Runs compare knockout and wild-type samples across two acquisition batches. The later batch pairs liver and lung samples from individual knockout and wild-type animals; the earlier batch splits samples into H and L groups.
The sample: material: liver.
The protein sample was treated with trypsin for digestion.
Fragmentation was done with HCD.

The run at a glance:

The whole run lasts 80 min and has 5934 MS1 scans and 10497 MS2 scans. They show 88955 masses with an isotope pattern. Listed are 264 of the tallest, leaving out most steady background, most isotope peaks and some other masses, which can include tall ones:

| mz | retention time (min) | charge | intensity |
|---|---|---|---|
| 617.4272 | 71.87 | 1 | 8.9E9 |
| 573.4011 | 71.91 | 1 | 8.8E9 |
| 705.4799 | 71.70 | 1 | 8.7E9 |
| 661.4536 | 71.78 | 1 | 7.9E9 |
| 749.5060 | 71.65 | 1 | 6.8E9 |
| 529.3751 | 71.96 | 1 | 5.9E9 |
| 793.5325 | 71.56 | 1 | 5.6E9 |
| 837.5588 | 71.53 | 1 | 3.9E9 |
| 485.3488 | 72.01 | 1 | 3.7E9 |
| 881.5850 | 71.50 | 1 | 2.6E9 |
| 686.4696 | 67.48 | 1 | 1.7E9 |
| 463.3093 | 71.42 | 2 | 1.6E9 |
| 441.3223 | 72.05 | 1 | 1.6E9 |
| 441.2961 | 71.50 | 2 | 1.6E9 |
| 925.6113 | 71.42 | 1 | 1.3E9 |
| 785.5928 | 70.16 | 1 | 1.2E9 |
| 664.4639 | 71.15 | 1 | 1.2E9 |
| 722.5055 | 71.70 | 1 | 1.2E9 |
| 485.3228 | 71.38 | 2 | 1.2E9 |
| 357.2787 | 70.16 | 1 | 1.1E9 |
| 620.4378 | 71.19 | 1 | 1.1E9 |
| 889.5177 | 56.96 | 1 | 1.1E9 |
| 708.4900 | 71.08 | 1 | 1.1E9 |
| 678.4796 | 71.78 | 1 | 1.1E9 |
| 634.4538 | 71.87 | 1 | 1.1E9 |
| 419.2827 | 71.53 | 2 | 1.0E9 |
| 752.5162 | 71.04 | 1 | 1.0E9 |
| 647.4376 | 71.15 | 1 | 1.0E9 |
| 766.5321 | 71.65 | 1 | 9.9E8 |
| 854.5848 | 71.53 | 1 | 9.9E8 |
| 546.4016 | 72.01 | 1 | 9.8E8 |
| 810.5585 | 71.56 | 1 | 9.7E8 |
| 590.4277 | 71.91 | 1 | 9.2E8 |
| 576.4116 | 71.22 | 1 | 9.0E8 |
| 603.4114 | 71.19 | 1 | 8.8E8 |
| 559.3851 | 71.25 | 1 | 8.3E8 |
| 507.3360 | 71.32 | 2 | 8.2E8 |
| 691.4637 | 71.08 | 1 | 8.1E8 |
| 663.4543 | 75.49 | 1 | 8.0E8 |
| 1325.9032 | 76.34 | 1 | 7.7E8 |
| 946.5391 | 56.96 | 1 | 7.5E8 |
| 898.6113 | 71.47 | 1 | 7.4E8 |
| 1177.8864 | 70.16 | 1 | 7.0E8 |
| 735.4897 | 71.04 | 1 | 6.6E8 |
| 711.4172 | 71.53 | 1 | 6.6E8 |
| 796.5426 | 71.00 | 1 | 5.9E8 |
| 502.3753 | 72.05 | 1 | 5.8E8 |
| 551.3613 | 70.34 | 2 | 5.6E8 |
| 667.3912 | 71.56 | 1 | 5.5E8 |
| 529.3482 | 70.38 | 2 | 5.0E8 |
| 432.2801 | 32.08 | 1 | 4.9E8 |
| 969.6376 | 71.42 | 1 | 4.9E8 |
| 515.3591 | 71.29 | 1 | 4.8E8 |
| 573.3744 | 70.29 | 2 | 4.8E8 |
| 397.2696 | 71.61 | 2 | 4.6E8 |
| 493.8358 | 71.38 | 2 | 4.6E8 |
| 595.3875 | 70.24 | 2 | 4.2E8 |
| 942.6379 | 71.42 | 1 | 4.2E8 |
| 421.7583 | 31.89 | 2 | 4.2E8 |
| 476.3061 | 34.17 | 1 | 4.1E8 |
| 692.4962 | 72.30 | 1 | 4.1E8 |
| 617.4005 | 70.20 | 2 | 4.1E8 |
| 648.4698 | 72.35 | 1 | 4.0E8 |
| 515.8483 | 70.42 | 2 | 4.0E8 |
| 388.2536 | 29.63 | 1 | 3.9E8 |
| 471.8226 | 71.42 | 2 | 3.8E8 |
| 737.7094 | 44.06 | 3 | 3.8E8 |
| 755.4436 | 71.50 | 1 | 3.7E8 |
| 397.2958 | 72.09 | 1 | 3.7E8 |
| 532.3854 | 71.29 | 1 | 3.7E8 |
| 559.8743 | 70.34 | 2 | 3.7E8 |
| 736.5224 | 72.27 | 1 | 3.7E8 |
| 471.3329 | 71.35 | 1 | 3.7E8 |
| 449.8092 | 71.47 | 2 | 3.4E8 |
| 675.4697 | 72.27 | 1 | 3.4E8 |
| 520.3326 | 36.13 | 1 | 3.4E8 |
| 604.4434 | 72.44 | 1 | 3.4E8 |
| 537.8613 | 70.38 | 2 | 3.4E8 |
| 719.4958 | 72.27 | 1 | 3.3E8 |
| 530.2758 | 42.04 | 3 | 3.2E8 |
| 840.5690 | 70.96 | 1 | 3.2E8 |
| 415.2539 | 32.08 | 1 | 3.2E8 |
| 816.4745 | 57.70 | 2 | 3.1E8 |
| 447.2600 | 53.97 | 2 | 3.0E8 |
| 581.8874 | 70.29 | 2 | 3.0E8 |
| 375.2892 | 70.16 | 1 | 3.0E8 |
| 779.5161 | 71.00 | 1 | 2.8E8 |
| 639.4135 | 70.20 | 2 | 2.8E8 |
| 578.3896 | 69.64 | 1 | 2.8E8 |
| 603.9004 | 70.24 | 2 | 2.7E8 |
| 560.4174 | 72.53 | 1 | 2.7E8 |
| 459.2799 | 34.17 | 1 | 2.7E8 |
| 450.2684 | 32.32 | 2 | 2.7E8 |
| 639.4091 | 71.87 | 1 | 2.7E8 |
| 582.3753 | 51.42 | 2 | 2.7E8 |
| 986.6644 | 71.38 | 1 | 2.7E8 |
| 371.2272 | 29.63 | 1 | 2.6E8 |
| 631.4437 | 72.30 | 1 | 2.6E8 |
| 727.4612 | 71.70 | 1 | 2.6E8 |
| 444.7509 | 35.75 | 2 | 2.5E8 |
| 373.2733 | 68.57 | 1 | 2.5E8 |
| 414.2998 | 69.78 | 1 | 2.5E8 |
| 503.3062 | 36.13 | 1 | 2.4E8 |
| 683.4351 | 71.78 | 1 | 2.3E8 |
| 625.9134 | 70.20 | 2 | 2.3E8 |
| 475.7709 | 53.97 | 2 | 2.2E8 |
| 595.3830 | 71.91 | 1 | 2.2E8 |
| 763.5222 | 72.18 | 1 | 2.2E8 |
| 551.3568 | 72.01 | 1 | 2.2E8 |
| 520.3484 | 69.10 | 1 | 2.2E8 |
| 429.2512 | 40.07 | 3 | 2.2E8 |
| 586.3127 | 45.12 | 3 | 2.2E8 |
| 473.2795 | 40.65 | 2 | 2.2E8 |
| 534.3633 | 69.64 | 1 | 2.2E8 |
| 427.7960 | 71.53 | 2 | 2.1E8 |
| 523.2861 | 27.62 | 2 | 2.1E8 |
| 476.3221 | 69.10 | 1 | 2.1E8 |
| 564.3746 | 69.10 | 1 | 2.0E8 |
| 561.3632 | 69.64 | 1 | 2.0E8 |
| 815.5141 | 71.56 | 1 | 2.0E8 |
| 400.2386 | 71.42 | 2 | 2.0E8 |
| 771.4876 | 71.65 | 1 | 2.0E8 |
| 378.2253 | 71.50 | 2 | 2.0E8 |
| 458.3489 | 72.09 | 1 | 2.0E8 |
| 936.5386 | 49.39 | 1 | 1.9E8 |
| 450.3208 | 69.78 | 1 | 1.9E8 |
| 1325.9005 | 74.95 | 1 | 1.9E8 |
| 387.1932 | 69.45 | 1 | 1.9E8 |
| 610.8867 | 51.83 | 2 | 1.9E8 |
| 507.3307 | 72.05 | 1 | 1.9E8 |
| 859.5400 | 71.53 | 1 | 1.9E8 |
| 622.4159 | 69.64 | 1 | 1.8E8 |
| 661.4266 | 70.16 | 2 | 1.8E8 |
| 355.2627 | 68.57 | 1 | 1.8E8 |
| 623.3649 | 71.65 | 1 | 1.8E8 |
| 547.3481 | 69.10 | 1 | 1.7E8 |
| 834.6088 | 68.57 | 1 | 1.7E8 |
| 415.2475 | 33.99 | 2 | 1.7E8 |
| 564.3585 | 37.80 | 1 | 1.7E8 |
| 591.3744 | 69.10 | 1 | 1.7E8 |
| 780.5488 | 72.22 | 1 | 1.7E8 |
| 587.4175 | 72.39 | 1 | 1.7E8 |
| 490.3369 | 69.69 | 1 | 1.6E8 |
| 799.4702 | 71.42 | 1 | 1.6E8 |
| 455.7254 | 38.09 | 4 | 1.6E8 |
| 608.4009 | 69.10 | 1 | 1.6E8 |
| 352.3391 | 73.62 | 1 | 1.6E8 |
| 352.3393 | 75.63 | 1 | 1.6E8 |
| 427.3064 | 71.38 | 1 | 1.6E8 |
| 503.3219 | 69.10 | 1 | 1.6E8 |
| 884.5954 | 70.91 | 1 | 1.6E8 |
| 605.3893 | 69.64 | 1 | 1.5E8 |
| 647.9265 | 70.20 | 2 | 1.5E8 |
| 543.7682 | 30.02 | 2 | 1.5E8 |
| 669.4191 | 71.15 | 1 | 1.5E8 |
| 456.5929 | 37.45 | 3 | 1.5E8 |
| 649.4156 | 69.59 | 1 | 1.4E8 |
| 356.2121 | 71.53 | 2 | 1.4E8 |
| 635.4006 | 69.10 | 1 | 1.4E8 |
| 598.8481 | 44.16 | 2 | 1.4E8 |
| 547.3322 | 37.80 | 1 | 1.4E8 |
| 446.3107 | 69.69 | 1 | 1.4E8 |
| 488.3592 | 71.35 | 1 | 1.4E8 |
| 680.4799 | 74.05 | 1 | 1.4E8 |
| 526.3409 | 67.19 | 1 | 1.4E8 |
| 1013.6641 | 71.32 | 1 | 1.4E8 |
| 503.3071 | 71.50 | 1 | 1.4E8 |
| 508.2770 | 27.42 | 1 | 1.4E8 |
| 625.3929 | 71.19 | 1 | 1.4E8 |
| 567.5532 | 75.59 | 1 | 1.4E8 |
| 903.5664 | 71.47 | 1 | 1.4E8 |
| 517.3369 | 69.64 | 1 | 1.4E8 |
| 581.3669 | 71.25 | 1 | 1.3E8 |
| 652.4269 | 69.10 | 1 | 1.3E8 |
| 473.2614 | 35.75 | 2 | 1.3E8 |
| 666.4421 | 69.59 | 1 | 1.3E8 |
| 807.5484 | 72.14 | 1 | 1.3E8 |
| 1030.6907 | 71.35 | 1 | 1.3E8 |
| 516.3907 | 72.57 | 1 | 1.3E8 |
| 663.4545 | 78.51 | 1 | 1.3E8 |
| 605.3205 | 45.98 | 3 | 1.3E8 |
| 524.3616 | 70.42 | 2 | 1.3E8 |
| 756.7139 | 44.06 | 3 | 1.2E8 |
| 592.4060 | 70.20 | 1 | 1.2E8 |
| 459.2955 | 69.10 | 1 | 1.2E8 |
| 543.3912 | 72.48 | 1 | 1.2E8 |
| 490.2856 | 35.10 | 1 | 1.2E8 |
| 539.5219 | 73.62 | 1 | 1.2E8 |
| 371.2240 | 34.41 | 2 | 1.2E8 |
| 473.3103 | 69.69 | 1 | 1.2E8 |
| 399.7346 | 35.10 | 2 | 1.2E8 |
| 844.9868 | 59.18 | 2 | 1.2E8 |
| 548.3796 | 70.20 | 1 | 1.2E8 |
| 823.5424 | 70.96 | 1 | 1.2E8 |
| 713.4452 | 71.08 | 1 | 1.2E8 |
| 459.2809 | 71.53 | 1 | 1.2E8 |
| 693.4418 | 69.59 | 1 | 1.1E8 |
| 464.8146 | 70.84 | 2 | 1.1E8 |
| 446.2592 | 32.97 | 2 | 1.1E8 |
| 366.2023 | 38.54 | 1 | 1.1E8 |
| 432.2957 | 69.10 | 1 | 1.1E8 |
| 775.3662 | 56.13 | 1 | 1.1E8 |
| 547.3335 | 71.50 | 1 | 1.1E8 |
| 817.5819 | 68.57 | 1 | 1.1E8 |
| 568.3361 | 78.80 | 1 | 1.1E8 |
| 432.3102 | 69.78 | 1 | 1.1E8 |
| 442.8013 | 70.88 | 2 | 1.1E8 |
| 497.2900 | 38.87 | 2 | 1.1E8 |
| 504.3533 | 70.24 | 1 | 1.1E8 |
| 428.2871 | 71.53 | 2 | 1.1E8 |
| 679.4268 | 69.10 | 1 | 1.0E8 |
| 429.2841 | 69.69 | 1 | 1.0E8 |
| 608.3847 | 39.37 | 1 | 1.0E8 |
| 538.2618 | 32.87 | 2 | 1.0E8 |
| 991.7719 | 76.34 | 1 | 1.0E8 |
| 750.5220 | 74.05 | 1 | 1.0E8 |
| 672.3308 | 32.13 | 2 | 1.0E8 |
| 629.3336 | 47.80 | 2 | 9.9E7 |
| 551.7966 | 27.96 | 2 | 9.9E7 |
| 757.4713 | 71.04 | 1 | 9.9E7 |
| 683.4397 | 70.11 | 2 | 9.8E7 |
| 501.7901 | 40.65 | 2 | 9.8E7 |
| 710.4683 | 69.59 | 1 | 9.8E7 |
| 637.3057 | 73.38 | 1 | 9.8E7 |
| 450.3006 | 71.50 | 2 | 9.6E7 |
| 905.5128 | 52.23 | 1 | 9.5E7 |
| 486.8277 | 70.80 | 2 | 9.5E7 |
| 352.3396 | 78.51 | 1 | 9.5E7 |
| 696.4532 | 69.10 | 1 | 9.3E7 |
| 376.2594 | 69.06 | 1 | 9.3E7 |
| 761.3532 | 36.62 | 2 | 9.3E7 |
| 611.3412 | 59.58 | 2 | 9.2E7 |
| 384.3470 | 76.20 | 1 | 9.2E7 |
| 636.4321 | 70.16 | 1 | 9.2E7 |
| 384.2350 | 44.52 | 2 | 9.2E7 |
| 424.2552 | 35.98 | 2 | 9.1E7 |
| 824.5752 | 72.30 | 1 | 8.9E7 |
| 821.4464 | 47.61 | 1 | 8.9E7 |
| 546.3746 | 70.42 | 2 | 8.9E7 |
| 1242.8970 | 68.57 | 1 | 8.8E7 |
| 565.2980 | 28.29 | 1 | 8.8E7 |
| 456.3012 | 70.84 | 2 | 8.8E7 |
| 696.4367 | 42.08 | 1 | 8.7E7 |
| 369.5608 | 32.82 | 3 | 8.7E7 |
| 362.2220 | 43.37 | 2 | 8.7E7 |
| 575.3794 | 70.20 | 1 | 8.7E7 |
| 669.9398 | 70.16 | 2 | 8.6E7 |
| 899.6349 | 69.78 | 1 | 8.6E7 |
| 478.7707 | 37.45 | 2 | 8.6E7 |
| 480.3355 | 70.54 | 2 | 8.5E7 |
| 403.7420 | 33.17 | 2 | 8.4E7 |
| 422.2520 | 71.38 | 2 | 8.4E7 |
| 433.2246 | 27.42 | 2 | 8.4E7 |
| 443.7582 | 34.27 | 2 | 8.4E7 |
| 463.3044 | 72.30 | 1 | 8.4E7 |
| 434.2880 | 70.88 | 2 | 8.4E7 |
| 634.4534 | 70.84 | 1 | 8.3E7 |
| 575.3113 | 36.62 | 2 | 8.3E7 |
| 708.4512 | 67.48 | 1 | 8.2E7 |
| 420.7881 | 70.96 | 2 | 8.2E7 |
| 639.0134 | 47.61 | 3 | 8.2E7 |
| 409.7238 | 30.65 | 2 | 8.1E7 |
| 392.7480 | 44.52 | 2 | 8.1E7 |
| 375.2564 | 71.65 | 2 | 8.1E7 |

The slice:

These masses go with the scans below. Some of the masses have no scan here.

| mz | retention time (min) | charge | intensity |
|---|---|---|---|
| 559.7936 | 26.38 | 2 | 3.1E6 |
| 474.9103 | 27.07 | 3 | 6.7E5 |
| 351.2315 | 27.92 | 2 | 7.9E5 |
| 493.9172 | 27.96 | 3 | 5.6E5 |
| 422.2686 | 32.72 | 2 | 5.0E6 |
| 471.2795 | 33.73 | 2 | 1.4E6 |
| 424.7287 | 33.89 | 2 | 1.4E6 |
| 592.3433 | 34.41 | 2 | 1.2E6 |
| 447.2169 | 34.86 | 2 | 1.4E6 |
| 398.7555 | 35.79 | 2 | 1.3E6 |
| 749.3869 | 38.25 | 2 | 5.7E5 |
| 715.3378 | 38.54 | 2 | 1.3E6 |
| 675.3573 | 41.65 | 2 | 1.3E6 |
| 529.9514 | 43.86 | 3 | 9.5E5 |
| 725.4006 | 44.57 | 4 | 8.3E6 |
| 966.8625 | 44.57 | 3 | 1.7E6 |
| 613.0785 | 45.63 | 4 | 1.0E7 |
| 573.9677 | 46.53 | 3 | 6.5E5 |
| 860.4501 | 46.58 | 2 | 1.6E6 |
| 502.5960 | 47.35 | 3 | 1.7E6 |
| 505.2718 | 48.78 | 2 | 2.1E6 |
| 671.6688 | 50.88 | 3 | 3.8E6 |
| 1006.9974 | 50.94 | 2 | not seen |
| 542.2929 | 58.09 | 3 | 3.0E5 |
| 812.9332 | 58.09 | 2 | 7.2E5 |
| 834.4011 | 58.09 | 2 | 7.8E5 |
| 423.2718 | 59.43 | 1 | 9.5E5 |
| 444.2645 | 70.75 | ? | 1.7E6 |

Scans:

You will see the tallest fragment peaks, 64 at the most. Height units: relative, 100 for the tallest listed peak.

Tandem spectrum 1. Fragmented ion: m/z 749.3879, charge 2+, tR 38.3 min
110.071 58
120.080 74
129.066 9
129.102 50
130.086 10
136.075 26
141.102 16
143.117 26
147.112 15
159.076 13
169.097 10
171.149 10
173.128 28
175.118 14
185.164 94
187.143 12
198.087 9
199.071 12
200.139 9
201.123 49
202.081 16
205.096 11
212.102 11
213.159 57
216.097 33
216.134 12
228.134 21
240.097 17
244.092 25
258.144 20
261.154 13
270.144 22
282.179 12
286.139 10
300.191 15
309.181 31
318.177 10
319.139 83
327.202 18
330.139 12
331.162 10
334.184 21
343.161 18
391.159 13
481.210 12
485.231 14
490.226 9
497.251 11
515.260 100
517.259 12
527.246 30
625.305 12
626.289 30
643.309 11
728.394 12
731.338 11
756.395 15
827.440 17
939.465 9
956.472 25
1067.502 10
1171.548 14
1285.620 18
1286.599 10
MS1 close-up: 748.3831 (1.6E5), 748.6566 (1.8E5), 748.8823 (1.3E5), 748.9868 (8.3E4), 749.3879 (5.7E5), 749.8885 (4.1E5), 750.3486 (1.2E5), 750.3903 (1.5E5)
Assigned peaks: 319.139 -> y(2); 515.260 -> y(4); 643.309 -> y(5); 756.395 -> y(6); 827.440 -> y(7); 956.472 -> y(8); 1285.620 -> y(11); 213.159 -> b(2); 327.202 -> b(3); 497.251 -> y(4)-H2O; 626.289 -> y(5)-NH3; 939.465 -> y(8)-NH3; 1067.502 -> y(9)-NH3; 185.164 -> a(2); 330.139 -> internal-NSQ; 334.184 -> internal-PVH; 110.071 -> imm H; 136.075 -> imm Y
Candidates: {"VLNSQEALQPVHY": "firm, 99%"}

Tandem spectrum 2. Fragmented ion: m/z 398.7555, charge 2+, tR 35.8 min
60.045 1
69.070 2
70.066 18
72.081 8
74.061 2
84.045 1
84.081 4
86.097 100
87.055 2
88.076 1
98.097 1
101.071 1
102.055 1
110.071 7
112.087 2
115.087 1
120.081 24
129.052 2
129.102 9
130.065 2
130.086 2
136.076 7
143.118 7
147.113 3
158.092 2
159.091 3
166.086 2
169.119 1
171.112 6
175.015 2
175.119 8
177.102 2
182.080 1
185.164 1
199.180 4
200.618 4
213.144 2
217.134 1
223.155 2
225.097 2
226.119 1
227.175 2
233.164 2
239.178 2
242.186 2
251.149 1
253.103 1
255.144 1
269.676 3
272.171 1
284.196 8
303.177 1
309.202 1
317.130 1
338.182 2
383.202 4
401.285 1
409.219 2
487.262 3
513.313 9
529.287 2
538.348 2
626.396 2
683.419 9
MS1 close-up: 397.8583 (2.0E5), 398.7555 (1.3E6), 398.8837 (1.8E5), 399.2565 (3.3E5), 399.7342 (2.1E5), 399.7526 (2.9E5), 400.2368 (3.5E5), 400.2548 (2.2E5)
Assigned peaks: 175.119 -> y(1); 303.177 -> y(3); 200.618 -> y(4)(2+); 513.313 -> y(5); 626.396 -> y(6); 683.419 -> y(7); 171.112 -> b(2); 284.196 -> b(3); 158.092 -> y(1)-NH3; 383.202 -> y(4)-NH3; 143.118 -> a(2); 199.180 -> internal-IL-CO; 226.119 -> internal-PGA; 227.175 -> internal-IL; 70.066 -> imm P; 86.097 -> imm L/I; 112.087 -> imm R-NH3
Candidates: {"LGILPGAR": "firm, 99%"}

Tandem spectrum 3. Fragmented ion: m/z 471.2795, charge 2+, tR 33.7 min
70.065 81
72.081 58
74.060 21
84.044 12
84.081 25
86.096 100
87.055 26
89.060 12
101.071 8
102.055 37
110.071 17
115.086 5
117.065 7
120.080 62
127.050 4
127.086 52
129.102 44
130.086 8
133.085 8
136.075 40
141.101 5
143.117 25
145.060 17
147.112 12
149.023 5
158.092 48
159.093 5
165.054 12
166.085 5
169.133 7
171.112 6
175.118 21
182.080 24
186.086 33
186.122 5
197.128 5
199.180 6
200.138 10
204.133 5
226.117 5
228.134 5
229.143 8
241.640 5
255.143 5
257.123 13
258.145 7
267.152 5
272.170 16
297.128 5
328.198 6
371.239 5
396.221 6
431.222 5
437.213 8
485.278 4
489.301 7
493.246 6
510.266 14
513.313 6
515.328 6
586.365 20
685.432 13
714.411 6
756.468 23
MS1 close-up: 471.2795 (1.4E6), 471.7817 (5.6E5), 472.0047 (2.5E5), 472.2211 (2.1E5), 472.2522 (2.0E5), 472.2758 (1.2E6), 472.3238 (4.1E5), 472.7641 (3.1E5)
Assigned peaks: 175.118 -> y(1); 515.328 -> y(4); 586.365 -> y(5); 685.432 -> y(6); 756.468 -> y(7); 186.086 -> b(2); 257.123 -> b(3); 87.055 -> a(1); 158.092 -> a(2); 72.081 -> imm V; 86.096 -> imm L/I
Candidates: {"[+57.0215]-GAAVALNIR": "fair, 65%"}

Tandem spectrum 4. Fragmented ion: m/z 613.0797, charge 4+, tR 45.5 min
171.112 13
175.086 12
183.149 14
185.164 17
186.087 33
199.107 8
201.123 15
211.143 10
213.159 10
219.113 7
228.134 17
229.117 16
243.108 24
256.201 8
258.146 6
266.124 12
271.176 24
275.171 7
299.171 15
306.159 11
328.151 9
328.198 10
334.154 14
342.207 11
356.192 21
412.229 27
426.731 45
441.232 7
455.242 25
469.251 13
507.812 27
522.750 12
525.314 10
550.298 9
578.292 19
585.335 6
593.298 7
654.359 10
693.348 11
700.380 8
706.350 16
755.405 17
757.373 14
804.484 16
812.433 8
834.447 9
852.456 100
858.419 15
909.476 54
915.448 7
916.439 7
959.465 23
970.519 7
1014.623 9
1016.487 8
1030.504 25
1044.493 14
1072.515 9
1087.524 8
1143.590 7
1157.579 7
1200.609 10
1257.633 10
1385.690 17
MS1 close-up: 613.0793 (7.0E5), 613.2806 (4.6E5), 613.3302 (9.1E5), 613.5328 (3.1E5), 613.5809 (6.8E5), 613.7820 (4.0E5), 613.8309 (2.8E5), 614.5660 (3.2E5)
Assigned peaks: 275.171 -> y(2); 412.229 -> y(3); 525.314 -> y(4); 654.359 -> y(5); 755.405 -> y(6); 852.456 -> y(7); 426.731 -> y(7)(2+); 186.087 -> b(2); 243.108 -> b(3); 356.192 -> b(4); 1044.493 -> b(11); 522.750 -> b(11)(2+); 1157.579 -> b(12); 1385.690 -> b(14); 693.348 -> b(14)(2+); 258.146 -> y(2)-NH3; 834.447 -> y(7)-H2O; 1143.590 -> b(22)-NH3(2+); 328.198 -> a(4); 228.134 -> internal-GGL; 299.171 -> internal-GGLA; 328.151 -> internal-PTE; 441.232 -> internal-PTEI; 578.292 -> internal-PTEIH; 706.350 -> internal-PTEIHQ
Candidates: {"[+57.0215]-AGGLATTGDKDILDIVPTEIHQK": "fair, 70%"}

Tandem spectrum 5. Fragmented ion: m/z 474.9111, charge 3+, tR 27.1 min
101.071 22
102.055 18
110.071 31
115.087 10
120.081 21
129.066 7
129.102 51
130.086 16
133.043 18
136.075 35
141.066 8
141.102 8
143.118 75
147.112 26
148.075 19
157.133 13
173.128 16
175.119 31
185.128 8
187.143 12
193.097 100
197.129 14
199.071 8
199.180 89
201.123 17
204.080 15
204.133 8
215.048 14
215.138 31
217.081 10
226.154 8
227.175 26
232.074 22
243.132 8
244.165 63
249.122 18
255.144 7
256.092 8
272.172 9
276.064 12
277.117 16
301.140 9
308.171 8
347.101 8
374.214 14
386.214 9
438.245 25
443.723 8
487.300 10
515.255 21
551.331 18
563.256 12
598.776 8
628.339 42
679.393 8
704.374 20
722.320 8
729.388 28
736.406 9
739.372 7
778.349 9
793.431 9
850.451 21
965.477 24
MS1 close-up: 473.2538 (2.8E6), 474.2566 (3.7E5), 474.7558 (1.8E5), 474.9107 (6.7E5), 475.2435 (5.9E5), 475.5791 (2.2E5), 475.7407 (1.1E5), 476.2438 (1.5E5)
Assigned peaks: 147.112 -> y(1); 244.165 -> y(2); 438.245 -> y(4); 551.331 -> y(5); 679.393 -> y(7); 736.406 -> y(8); 793.431 -> y(9); 850.451 -> y(10); 965.477 -> y(11); 563.256 -> y(12)(2+); 598.776 -> y(13)(2+); 227.175 -> b(2); 129.102 -> y(1)-H2O; 130.086 -> y(1)-NH3; 226.154 -> y(2)-H2O; 199.180 -> a(2); 308.171 -> internal-LGH; 347.101 -> internal-AC[+57.0215]D; 110.071 -> imm H; 133.043 -> imm C(cam)
Candidates: {"IIAC[+57.0215]DGGGGALGHPK": "firm, 99%"}

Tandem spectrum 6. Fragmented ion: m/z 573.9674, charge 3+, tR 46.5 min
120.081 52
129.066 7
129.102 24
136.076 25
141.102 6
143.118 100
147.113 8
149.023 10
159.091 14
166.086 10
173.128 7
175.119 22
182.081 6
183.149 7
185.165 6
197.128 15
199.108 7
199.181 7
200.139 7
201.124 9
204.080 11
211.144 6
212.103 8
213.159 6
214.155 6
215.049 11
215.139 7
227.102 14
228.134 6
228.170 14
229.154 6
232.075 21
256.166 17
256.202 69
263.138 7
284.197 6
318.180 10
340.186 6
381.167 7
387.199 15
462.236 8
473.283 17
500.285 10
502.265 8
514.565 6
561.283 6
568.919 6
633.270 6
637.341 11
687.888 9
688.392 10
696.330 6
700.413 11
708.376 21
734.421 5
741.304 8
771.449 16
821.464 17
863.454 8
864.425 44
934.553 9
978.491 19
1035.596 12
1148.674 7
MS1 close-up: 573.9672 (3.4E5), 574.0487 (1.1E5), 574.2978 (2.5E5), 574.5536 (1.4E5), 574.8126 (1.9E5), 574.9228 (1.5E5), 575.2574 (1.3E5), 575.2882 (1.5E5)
Assigned peaks: 175.119 -> y(1); 387.199 -> y(3); 500.285 -> y(4); 637.341 -> y(5); 708.376 -> y(6); 821.464 -> y(7); 934.553 -> y(8); 1035.596 -> y(9); 1148.674 -> y(10); 687.888 -> y(12)(2+); 232.075 -> b(2); 204.080 -> a(2); 688.392 -> y(12)(2+)+i
Candidates: {"AC[+57.0215]NPELTLIAHLPDR": "firm, 99%"}

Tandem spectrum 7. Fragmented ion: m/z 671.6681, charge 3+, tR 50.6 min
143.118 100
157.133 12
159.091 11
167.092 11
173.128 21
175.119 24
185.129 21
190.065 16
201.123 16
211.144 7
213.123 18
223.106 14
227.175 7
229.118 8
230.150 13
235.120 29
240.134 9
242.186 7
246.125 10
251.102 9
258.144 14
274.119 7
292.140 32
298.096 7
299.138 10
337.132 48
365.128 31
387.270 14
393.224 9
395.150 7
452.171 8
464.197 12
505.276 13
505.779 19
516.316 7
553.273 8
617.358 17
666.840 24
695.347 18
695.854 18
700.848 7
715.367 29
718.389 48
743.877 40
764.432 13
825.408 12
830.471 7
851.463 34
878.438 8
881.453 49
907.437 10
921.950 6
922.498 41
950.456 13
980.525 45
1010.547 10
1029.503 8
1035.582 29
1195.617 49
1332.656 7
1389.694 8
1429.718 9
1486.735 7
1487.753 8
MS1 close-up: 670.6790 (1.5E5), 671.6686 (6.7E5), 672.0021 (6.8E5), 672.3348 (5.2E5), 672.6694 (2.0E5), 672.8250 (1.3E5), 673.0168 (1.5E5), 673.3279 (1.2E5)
Assigned peaks: 175.119 -> y(1); 387.270 -> y(3); 516.316 -> y(4); 617.358 -> y(5); 764.432 -> y(6); 851.463 -> y(7); 922.498 -> y(8); 1035.582 -> y(9); 1195.617 -> y(10); 1389.694 -> y(11); 695.347 -> y(11)(2+); 1486.735 -> y(12); 743.877 -> y(12)(2+); 825.408 -> y(13)(2+); 950.456 -> y(15)(2+); 201.123 -> b(2); 173.128 -> a(2); 452.171 -> internal-PH[+57.0215]C[+57.0215]; 695.854 -> y(11)(2+)+i
Candidates: {"LSYYPH[+57.0215]C[+57.0215]LASFTELVR": "tentative, 45%", "[+57.0215]-LSYYPHC[+57.0215]LASFTELVR": "speculative, 20%"}

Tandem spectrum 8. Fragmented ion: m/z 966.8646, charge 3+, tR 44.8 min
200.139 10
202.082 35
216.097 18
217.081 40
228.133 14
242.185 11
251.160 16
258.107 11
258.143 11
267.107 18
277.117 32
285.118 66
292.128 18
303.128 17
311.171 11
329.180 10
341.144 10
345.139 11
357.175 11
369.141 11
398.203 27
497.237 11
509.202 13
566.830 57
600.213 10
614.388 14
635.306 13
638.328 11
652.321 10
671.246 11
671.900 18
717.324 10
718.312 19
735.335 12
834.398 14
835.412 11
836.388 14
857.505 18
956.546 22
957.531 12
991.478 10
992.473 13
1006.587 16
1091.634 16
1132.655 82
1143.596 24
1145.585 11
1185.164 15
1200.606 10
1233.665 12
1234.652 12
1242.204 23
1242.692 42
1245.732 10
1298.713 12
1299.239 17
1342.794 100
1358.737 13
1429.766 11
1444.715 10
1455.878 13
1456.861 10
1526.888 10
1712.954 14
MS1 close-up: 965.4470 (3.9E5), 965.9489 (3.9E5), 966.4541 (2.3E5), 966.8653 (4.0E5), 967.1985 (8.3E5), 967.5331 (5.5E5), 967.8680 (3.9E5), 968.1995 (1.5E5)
Assigned peaks: 614.388 -> y(6); 1132.655 -> y(11); 566.830 -> y(11)(2+); 1245.732 -> y(12); 1342.794 -> y(13); 671.900 -> y(13)(2+); 1455.878 -> y(14); 1526.888 -> y(15); 1712.954 -> y(17); 956.546 -> y(19)(2+); 1185.164 -> y(24)(2+); 1242.204 -> y(25)(2+); 1298.713 -> y(26)(2+); 202.082 -> b(2); 303.128 -> b(3); 1233.665 -> y(25)-NH3(2+); 285.118 -> b(3)-H2O; 398.203 -> b(4)-H2O; 200.139 -> internal-LN-CO; 216.097 -> internal-NT; 228.133 -> internal-LN; 258.107 -> internal-GEA; 258.143 -> internal-SGL; 311.171 -> internal-TLN-H2O; 329.180 -> internal-TLN
Candidates: {"NSTLNTSGLVAQGEALPIPGAHRPGLVTK": "good, 90%"}

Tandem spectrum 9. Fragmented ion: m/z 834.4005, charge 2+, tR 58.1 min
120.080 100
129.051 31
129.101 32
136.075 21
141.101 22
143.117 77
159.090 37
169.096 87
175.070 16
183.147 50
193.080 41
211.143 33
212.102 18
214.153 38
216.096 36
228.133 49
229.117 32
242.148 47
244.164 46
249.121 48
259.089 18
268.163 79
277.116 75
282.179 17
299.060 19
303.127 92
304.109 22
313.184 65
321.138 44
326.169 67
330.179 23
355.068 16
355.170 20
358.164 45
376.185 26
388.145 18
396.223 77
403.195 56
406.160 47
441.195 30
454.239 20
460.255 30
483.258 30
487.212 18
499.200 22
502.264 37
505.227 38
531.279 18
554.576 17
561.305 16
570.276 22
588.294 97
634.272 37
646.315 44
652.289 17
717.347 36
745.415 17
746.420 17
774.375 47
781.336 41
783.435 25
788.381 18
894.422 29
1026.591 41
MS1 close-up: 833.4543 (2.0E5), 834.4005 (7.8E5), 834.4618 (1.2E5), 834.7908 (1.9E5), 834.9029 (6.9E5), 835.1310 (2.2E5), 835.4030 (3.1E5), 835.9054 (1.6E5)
Assigned peaks: 193.080 -> y(2); 321.138 -> y(3); 588.294 -> y(6); 774.375 -> y(7); 277.116 -> b(2); 376.185 -> b(3); 505.227 -> b(4); 634.272 -> b(5); 781.336 -> b(6); 894.422 -> b(7); 175.070 -> y(2)-H2O; 303.127 -> y(3)-H2O; 304.109 -> y(3)-NH3; 487.212 -> b(4)-H2O; 249.121 -> a(2); 268.163 -> internal-PAV; 396.223 -> internal-PAVQ; 406.160 -> internal-EEF; 454.239 -> internal-WPAV; 120.080 -> imm F; 159.090 -> imm W
Candidates: {"EFVEEFIWPAVQSS": "firm, 98%"}

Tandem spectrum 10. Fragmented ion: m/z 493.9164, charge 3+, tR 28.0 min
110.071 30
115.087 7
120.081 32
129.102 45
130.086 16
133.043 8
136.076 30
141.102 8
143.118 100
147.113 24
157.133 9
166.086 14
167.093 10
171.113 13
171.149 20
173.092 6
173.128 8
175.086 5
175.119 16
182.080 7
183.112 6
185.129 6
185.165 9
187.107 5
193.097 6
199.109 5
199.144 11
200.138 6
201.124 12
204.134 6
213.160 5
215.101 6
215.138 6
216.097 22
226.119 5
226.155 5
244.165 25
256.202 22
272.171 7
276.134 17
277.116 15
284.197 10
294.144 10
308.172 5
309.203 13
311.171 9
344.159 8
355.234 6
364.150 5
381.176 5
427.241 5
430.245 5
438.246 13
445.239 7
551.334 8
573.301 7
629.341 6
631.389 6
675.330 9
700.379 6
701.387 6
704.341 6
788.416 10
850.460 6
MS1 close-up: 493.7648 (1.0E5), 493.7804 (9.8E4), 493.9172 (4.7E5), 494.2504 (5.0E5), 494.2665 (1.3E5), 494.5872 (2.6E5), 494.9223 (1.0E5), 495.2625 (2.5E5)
Compared with scan 5, this peptide measures about 57.02 Da heavier. The peaks in common include scan 5's y(1), y(2), y(4), y(5) and y(10). Shifted by that mass: that scan's b(2) to 284.197.
Assigned peaks: 147.113 -> y(1); 244.165 -> y(2); 438.246 -> y(4); 551.334 -> y(5); 850.460 -> y(10); 171.113 -> b(1); 284.197 -> b(2); 355.234 -> b(3); 129.102 -> y(1)-H2O; 130.086 -> y(1)-NH3; 226.155 -> y(2)-H2O; 143.118 -> a(1); 256.202 -> a(2); 308.172 -> internal-LGH; 110.071 -> imm H; 133.043 -> imm C(cam)
Candidates: {"[+57.0215]-IIAC[+57.0215]DGGGGALGHPK": "good, 90%"}

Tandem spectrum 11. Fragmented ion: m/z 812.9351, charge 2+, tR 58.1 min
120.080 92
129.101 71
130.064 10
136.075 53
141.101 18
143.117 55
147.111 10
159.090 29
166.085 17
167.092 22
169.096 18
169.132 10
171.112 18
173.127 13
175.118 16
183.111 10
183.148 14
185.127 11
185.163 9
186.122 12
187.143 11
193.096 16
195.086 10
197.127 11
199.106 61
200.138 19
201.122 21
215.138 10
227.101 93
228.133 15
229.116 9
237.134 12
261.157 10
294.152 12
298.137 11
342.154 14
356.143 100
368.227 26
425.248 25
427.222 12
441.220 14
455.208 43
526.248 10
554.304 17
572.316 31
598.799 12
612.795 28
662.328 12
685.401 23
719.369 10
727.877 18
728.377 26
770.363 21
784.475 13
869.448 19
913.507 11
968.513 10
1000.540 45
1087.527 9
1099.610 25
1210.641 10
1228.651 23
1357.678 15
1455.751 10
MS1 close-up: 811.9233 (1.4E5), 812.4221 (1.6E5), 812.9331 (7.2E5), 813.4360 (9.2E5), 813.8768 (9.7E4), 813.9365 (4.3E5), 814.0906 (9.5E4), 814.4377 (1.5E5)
Assigned peaks: 368.227 -> y(3); 425.248 -> y(4); 572.316 -> y(5); 685.401 -> y(6); 784.475 -> y(7); 913.507 -> y(8); 1000.540 -> y(9); 1099.610 -> y(10); 1228.651 -> y(11); 727.877 -> y(13)(2+); 171.112 -> b(2); 526.248 -> b(5); 1210.641 -> y(11)-H2O; 143.117 -> a(2); 294.152 -> internal-GHV; 298.137 -> internal-APE; 342.154 -> internal-FGH; 356.143 -> internal-PEE; 441.220 -> internal-FGHV; 455.208 -> internal-PEEV; 120.080 -> imm F; 728.377 -> y(13)(2+)+i
Candidates: {"VAPEEVSEVIFGHVL": "firm, 99%"}

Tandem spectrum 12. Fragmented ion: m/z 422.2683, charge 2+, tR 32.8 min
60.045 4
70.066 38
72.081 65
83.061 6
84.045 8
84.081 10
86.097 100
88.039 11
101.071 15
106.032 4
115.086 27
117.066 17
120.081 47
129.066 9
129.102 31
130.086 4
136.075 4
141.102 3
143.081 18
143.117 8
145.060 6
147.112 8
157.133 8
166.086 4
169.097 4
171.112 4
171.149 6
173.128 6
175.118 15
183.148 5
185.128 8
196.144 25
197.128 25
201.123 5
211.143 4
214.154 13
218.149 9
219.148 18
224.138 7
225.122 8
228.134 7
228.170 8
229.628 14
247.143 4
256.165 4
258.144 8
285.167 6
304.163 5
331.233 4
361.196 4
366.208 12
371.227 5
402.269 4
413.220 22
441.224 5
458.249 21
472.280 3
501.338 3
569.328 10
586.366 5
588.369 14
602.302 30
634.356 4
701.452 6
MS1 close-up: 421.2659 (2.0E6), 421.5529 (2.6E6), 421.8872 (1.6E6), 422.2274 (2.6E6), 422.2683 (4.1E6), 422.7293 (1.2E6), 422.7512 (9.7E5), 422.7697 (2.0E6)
Assigned peaks: 147.112 -> y(1); 218.149 -> y(2); 331.233 -> y(3); 402.269 -> y(4); 501.338 -> y(5); 588.369 -> y(6); 701.452 -> y(7); 143.081 -> b(2); 256.165 -> b(3); 129.102 -> y(1)-H2O; 130.086 -> y(1)-NH3; 201.123 -> y(2)-NH3; 115.086 -> a(2); 228.170 -> a(3); 258.144 -> internal-SVA; 371.227 -> internal-ALSV; 60.045 -> imm S; 72.081 -> imm V; 84.081 -> imm K-NH3; 86.097 -> imm L/I
Candidates: {"AALSVAIAK": "firm, 98%"}

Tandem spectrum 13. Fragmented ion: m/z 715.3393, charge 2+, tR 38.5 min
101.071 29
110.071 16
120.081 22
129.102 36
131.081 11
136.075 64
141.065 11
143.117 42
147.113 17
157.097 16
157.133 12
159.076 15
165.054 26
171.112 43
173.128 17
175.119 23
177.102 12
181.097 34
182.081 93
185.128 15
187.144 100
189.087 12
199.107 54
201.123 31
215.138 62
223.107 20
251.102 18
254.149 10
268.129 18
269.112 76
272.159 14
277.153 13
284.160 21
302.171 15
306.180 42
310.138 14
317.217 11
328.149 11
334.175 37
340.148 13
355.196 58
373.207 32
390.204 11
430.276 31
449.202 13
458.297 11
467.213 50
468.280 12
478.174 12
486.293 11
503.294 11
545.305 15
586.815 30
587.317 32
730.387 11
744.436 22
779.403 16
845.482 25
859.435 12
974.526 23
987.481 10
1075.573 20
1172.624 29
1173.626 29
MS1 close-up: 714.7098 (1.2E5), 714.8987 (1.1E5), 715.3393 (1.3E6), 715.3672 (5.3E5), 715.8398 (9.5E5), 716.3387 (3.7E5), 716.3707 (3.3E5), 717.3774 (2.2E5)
Assigned peaks: 182.081 -> y(1); 269.112 -> y(2); 467.213 -> y(4); 215.138 -> b(2); 302.171 -> b(3); 373.207 -> b(4); 486.293 -> b(5); 251.102 -> y(2)-H2O; 449.202 -> y(4)-H2O; 284.160 -> b(3)-H2O; 355.196 -> b(4)-H2O; 468.280 -> b(5)-H2O; 187.144 -> a(2); 458.297 -> a(5); 254.149 -> internal-LSA-H2O; 272.159 -> internal-LSA; 136.075 -> imm Y
Candidates: {"TLSAISSSTDPTSY": "firm, 99%"}

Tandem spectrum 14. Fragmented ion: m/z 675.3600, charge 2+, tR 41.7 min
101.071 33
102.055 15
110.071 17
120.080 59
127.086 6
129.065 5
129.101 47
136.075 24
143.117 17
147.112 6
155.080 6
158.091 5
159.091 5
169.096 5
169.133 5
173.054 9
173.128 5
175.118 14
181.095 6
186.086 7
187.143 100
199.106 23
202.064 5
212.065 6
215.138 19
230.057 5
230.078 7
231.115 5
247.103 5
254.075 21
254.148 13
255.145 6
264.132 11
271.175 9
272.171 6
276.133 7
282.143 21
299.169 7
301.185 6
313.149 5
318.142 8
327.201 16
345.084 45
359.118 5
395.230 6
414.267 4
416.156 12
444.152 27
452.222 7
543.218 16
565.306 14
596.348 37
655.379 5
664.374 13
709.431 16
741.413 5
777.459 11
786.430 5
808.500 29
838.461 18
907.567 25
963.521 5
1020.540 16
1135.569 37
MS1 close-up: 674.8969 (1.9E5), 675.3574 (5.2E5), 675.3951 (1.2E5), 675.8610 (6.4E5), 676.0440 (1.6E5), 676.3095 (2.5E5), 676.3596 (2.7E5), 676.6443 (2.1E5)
Assigned peaks: 175.118 -> y(1); 452.222 -> y(3); 565.306 -> y(4); 664.374 -> y(5); 777.459 -> y(6); 963.521 -> y(8); 1020.540 -> y(9); 1135.569 -> y(10); 215.138 -> b(2); 158.091 -> y(1)-NH3; 187.143 -> a(2); 230.078 -> internal-DGG; 327.201 -> internal-VIN; 359.118 -> internal-DGGE; 102.055 -> imm E; 136.075 -> imm Y
Candidates: {"TLDGGELVINYR": "firm, 99%"}

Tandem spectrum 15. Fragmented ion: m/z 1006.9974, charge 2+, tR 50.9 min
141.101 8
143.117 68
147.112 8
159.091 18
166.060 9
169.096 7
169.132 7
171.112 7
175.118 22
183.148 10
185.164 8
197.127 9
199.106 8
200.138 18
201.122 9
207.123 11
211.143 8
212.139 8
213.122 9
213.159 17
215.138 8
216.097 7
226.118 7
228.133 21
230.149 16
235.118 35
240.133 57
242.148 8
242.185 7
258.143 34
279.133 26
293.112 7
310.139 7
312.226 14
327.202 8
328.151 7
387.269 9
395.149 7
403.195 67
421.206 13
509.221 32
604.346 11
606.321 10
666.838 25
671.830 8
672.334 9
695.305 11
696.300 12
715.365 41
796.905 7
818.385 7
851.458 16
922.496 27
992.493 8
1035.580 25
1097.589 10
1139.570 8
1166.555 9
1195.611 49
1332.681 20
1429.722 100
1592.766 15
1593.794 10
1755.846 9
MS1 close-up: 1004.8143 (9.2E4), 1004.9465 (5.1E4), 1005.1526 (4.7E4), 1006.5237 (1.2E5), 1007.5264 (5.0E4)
Assigned peaks: 175.118 -> y(1); 387.269 -> y(3); 851.458 -> y(7); 922.496 -> y(8); 1035.580 -> y(9); 1195.611 -> y(10); 1332.681 -> y(11); 666.838 -> y(11)(2+); 1429.722 -> y(12); 715.365 -> y(12)(2+); 1755.846 -> y(14); 171.112 -> b(1); 258.143 -> b(2); 421.206 -> b(3); 818.385 -> b(6); 240.133 -> b(2)-H2O; 403.195 -> b(3)-H2O; 143.117 -> a(1); 230.149 -> a(2); 185.164 -> internal-LV-CO; 207.123 -> internal-PH-CO; 213.159 -> internal-LV; 235.118 -> internal-PH; 395.149 -> internal-PHC[+57.0215]
Candidates: {"[+57.0215]-LSYYPHC[+57.0215]LASFTELVR": "good, 90%"}

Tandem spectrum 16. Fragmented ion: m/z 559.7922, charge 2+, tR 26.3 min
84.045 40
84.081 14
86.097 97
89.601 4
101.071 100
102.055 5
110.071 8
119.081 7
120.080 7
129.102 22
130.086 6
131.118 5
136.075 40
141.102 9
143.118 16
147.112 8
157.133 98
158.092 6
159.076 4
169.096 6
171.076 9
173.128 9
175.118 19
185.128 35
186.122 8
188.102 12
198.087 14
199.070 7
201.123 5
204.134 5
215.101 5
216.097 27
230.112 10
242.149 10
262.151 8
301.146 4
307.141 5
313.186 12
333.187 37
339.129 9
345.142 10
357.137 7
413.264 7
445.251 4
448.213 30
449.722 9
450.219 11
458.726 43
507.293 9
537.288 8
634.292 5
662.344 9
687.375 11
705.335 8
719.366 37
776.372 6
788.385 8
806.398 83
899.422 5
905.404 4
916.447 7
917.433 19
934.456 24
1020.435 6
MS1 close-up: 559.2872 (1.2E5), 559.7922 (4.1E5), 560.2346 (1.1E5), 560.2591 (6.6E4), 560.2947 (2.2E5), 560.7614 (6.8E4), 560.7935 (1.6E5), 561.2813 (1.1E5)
Assigned peaks: 175.118 -> y(1); 262.151 -> y(2); 333.187 -> y(3); 448.213 -> y(4); 662.344 -> y(6); 719.366 -> y(7); 806.398 -> y(8); 934.456 -> y(9); 185.128 -> b(2); 313.186 -> b(3); 158.092 -> y(1)-NH3; 788.385 -> y(8)-H2O; 916.447 -> y(9)-H2O; 917.433 -> y(9)-NH3; 458.726 -> y(9)-H2O(2+); 157.133 -> a(2); 159.076 -> internal-GT; 188.102 -> internal-QS-CO; 198.087 -> internal-QS-H2O; 216.097 -> internal-QS; 242.149 -> internal-LQ; 84.045 -> imm Q-NH3; 86.097 -> imm L/I; 101.071 -> imm Q
Candidates: {"ALQSGTLDASR": "firm, 99%"}

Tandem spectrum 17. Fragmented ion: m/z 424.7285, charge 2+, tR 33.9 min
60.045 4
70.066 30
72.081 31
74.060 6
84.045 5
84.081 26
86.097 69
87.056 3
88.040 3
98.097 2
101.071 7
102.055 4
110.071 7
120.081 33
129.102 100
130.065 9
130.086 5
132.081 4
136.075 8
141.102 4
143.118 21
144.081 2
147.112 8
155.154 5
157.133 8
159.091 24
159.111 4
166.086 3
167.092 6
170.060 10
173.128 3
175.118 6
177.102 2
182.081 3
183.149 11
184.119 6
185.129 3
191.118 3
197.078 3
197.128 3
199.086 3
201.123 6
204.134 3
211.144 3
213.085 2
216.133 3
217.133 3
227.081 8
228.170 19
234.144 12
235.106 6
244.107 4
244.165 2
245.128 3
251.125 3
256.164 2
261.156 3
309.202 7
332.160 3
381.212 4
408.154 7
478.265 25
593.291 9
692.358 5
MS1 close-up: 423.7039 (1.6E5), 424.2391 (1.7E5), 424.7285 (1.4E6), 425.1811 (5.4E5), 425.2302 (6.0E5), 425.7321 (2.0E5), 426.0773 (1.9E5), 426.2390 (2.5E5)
Assigned peaks: 147.112 -> y(1); 234.144 -> y(2); 381.212 -> y(3); 478.265 -> y(4); 593.291 -> y(5); 692.358 -> y(6); 256.164 -> b(2); 130.086 -> y(1)-NH3; 216.133 -> y(2)-H2O; 129.102 -> a(1); 228.170 -> a(2); 213.085 -> internal-DP; 217.133 -> internal-PF-CO; 235.106 -> internal-FS; 245.128 -> internal-PF; 332.160 -> internal-PFS; 60.045 -> imm S; 70.066 -> imm P; 72.081 -> imm V; 84.081 -> imm K-NH3; 88.040 -> imm D; 120.081 -> imm F
Candidates: {"[+57.0215]-VVDPFSK": "fair, 75%"}

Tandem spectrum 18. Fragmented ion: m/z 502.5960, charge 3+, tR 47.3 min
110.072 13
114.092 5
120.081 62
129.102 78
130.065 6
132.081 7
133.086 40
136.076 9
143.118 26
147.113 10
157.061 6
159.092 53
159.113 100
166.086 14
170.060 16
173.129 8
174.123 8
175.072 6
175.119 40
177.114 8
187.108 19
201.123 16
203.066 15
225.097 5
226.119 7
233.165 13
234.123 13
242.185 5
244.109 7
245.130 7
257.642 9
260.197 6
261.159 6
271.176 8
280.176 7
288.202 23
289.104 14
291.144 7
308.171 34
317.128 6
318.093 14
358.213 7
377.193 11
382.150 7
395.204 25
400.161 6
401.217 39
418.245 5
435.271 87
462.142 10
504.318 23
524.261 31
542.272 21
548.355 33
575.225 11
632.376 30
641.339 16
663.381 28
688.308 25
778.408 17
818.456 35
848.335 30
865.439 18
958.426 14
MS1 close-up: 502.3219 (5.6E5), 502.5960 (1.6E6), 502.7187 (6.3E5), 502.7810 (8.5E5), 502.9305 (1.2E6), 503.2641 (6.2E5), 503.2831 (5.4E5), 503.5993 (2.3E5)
Assigned peaks: 175.119 -> y(1); 288.202 -> y(2); 435.271 -> y(3); 548.355 -> y(4); 663.381 -> y(5); 778.408 -> y(6); 865.439 -> y(7); 308.171 -> b(2); 395.204 -> b(3); 542.272 -> b(4); 641.339 -> b(5); 958.426 -> b(8); 271.176 -> y(2)-NH3; 418.245 -> y(3)-NH3; 377.193 -> b(3)-H2O; 524.261 -> b(4)-H2O; 143.118 -> a(1); 280.176 -> a(2); 159.113 -> internal-VS-CO; 175.072 -> internal-SD-CO; 187.108 -> internal-VS; 203.066 -> internal-SD; 225.097 -> internal-HS; 233.165 -> internal-IF-CO; 261.159 -> internal-IF; 318.093 -> internal-SDD; 110.072 -> imm H; 120.081 -> imm F
Candidates: {"[+57.0215]-LHSFVSDDIFLR": "tentative, 60%", "LH[+57.0215]SFVSDDIFLR": "speculative, 10%"}

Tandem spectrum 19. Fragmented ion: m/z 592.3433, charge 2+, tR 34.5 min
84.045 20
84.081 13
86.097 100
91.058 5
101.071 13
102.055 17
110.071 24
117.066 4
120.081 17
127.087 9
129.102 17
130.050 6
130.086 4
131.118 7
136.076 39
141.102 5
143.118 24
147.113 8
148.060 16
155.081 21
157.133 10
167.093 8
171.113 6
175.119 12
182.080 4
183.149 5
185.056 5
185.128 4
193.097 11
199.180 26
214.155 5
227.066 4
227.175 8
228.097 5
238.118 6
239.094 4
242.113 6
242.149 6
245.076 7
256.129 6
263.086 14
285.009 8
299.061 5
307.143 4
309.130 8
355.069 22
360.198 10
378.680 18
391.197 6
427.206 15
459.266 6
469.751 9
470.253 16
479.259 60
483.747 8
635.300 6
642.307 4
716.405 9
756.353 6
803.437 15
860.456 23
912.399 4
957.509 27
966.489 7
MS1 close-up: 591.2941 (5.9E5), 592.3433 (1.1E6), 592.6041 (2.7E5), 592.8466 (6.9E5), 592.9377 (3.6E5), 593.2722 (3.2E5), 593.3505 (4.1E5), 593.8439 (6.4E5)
Assigned peaks: 175.119 -> y(1); 360.198 -> y(3); 459.266 -> y(4); 716.405 -> y(7); 803.437 -> y(8); 860.456 -> y(9); 957.509 -> y(10); 479.259 -> y(10)(2+); 227.175 -> b(2); 470.253 -> y(10)-H2O(2+); 199.180 -> a(2); 242.113 -> internal-PGS; 84.045 -> imm Q-NH3; 86.097 -> imm L/I; 101.071 -> imm Q
Candidates: {"ILPGSGSLVGQR": "firm, 99%"}

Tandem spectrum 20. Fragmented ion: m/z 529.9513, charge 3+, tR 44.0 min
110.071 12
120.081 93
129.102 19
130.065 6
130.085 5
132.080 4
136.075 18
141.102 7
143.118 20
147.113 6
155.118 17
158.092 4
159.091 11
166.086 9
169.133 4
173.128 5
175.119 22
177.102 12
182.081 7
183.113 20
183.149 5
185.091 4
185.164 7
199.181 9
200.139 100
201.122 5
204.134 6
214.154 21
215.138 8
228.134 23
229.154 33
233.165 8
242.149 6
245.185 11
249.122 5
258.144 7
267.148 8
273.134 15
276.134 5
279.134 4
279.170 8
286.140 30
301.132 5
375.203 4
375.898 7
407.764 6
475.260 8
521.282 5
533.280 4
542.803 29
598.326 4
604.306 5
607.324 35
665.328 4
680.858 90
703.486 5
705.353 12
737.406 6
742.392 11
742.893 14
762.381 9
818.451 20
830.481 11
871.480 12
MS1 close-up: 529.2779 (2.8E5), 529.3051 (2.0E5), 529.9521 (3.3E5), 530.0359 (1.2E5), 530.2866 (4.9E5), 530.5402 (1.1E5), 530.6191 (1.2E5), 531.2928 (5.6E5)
Assigned peaks: 175.119 -> y(1); 533.280 -> y(4); 267.148 -> y(4)(2+); 871.480 -> y(7); 542.803 -> y(9)(2+); 607.324 -> y(10)(2+); 680.858 -> y(11)(2+); 737.406 -> y(12)(2+); 228.134 -> b(2); 375.203 -> b(3); 158.092 -> y(1)-NH3; 598.326 -> y(10)-H2O(2+); 200.139 -> a(2); 214.154 -> internal-QL-CO; 215.138 -> internal-LT; 242.149 -> internal-QL; 120.081 -> imm F; 159.091 -> imm W
Candidates: {"NLFEGRPQLTAWR": "firm, 99%"}

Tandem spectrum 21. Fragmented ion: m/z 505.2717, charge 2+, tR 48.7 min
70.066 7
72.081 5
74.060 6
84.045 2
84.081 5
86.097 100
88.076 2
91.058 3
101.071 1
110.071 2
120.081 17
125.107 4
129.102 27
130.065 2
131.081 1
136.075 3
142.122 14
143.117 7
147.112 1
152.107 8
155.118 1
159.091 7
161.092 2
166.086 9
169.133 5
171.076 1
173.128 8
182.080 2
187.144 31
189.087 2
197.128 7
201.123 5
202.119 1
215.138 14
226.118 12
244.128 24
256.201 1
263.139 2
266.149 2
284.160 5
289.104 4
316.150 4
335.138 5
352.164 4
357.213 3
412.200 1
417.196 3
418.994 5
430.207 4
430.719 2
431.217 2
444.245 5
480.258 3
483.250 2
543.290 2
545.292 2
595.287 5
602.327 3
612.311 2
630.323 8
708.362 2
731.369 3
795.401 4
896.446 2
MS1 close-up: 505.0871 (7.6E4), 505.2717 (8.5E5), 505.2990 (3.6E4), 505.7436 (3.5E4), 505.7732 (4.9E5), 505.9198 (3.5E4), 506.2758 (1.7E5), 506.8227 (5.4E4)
Assigned peaks: 166.086 -> y(1); 352.164 -> y(2); 480.258 -> y(3); 595.287 -> y(4); 708.362 -> y(5); 795.401 -> y(6); 896.446 -> y(7); 215.138 -> b(2); 197.128 -> b(2)-H2O; 284.160 -> b(3)-H2O; 187.144 -> a(2); 161.092 -> internal-TS-CO; 171.076 -> internal-TS-H2O; 173.128 -> internal-SI-CO; 189.087 -> internal-TS; 201.123 -> internal-SI; 244.128 -> internal-DK; 316.150 -> internal-SID; 357.213 -> internal-IDK; 417.196 -> internal-TSID; 430.207 -> internal-DKW; 444.245 -> internal-SIDK; 543.290 -> internal-IDKW; 74.060 -> imm T; 84.081 -> imm K-NH3; 86.097 -> imm L/I; 120.081 -> imm F; 159.091 -> imm W
Candidates: {"LTSIDKWF": "firm, 99%"}

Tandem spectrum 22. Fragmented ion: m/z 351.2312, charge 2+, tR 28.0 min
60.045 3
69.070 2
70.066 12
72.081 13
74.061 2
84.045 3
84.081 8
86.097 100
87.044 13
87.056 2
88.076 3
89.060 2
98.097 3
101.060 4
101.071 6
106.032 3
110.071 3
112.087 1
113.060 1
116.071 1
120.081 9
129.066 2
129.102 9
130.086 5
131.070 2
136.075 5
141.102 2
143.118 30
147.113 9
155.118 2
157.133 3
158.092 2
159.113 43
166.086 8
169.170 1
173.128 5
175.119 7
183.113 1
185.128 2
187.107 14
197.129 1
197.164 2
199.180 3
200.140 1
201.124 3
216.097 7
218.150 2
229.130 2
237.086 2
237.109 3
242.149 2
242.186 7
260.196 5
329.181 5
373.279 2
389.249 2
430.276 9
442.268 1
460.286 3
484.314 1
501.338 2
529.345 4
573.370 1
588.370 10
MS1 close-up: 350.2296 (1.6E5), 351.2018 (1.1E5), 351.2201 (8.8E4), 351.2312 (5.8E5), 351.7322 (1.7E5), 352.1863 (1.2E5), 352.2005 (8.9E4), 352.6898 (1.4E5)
Assigned peaks: 147.113 -> y(1); 260.196 -> y(2); 373.279 -> y(3); 501.338 -> y(5); 588.370 -> y(6); 201.124 -> b(2); 329.181 -> b(4); 442.268 -> b(5); 129.102 -> y(1)-H2O; 130.086 -> y(1)-NH3; 242.186 -> y(2)-H2O; 484.314 -> y(5)-NH3; 183.113 -> b(2)-H2O; 173.128 -> a(2); 216.097 -> internal-SGA; 242.149 -> internal-GAI; 60.045 -> imm S; 84.081 -> imm K-NH3; 86.097 -> imm L/I
Candidates: {"LSGAIIK": "tentative, 45%", "LSAGILK": "tentative, 45%"}

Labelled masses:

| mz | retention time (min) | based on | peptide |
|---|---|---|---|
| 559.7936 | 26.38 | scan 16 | ALQSGTLDASR |
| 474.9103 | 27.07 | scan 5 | IIAC[+57.0215]DGGGGALGHPK |
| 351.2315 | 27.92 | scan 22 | LSGAIIK (only a guess) |
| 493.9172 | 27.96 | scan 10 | [+57.0215]-IIAC[+57.0215]DGGGGALGHPK |
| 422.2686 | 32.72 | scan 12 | AALSVAIAK |
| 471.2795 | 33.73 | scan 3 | [+57.0215]-GAAVALNIR (uncertain) |
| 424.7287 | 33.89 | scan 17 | [+57.0215]-VVDPFSK (uncertain) |
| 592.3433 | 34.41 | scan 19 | ILPGSGSLVGQR |
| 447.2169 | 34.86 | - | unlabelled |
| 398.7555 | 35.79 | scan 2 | LGILPGAR |
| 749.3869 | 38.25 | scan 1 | VLNSQEALQPVHY |
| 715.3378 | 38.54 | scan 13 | TLSAISSSTDPTSY |
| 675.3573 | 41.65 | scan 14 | TLDGGELVINYR |
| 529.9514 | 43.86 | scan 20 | NLFEGRPQLTAWR |
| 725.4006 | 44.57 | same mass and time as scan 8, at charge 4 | NSTLNTSGLVAQGEALPIPGAHRPGLVTK |
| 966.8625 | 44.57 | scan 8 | NSTLNTSGLVAQGEALPIPGAHRPGLVTK |
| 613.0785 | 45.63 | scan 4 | [+57.0215]-AGGLATTGDKDILDIVPTEIHQK (uncertain) |
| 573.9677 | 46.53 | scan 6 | AC[+57.0215]NPELTLIAHLPDR |
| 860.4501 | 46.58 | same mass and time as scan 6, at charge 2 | AC[+57.0215]NPELTLIAHLPDR |
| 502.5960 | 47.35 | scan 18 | [+57.0215]-LHSFVSDDIFLR (uncertain) |
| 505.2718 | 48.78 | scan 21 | LTSIDKWF |
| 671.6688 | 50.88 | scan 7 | LSYYPH[+57.0215]C[+57.0215]LASFTELVR (only a guess) |
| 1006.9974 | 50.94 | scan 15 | [+57.0215]-LSYYPHC[+57.0215]LASFTELVR |
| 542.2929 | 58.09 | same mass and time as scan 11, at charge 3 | VAPEEVSEVIFGHVL |
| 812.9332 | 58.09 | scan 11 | VAPEEVSEVIFGHVL |
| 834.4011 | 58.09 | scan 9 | EFVEEFIWPAVQSS |
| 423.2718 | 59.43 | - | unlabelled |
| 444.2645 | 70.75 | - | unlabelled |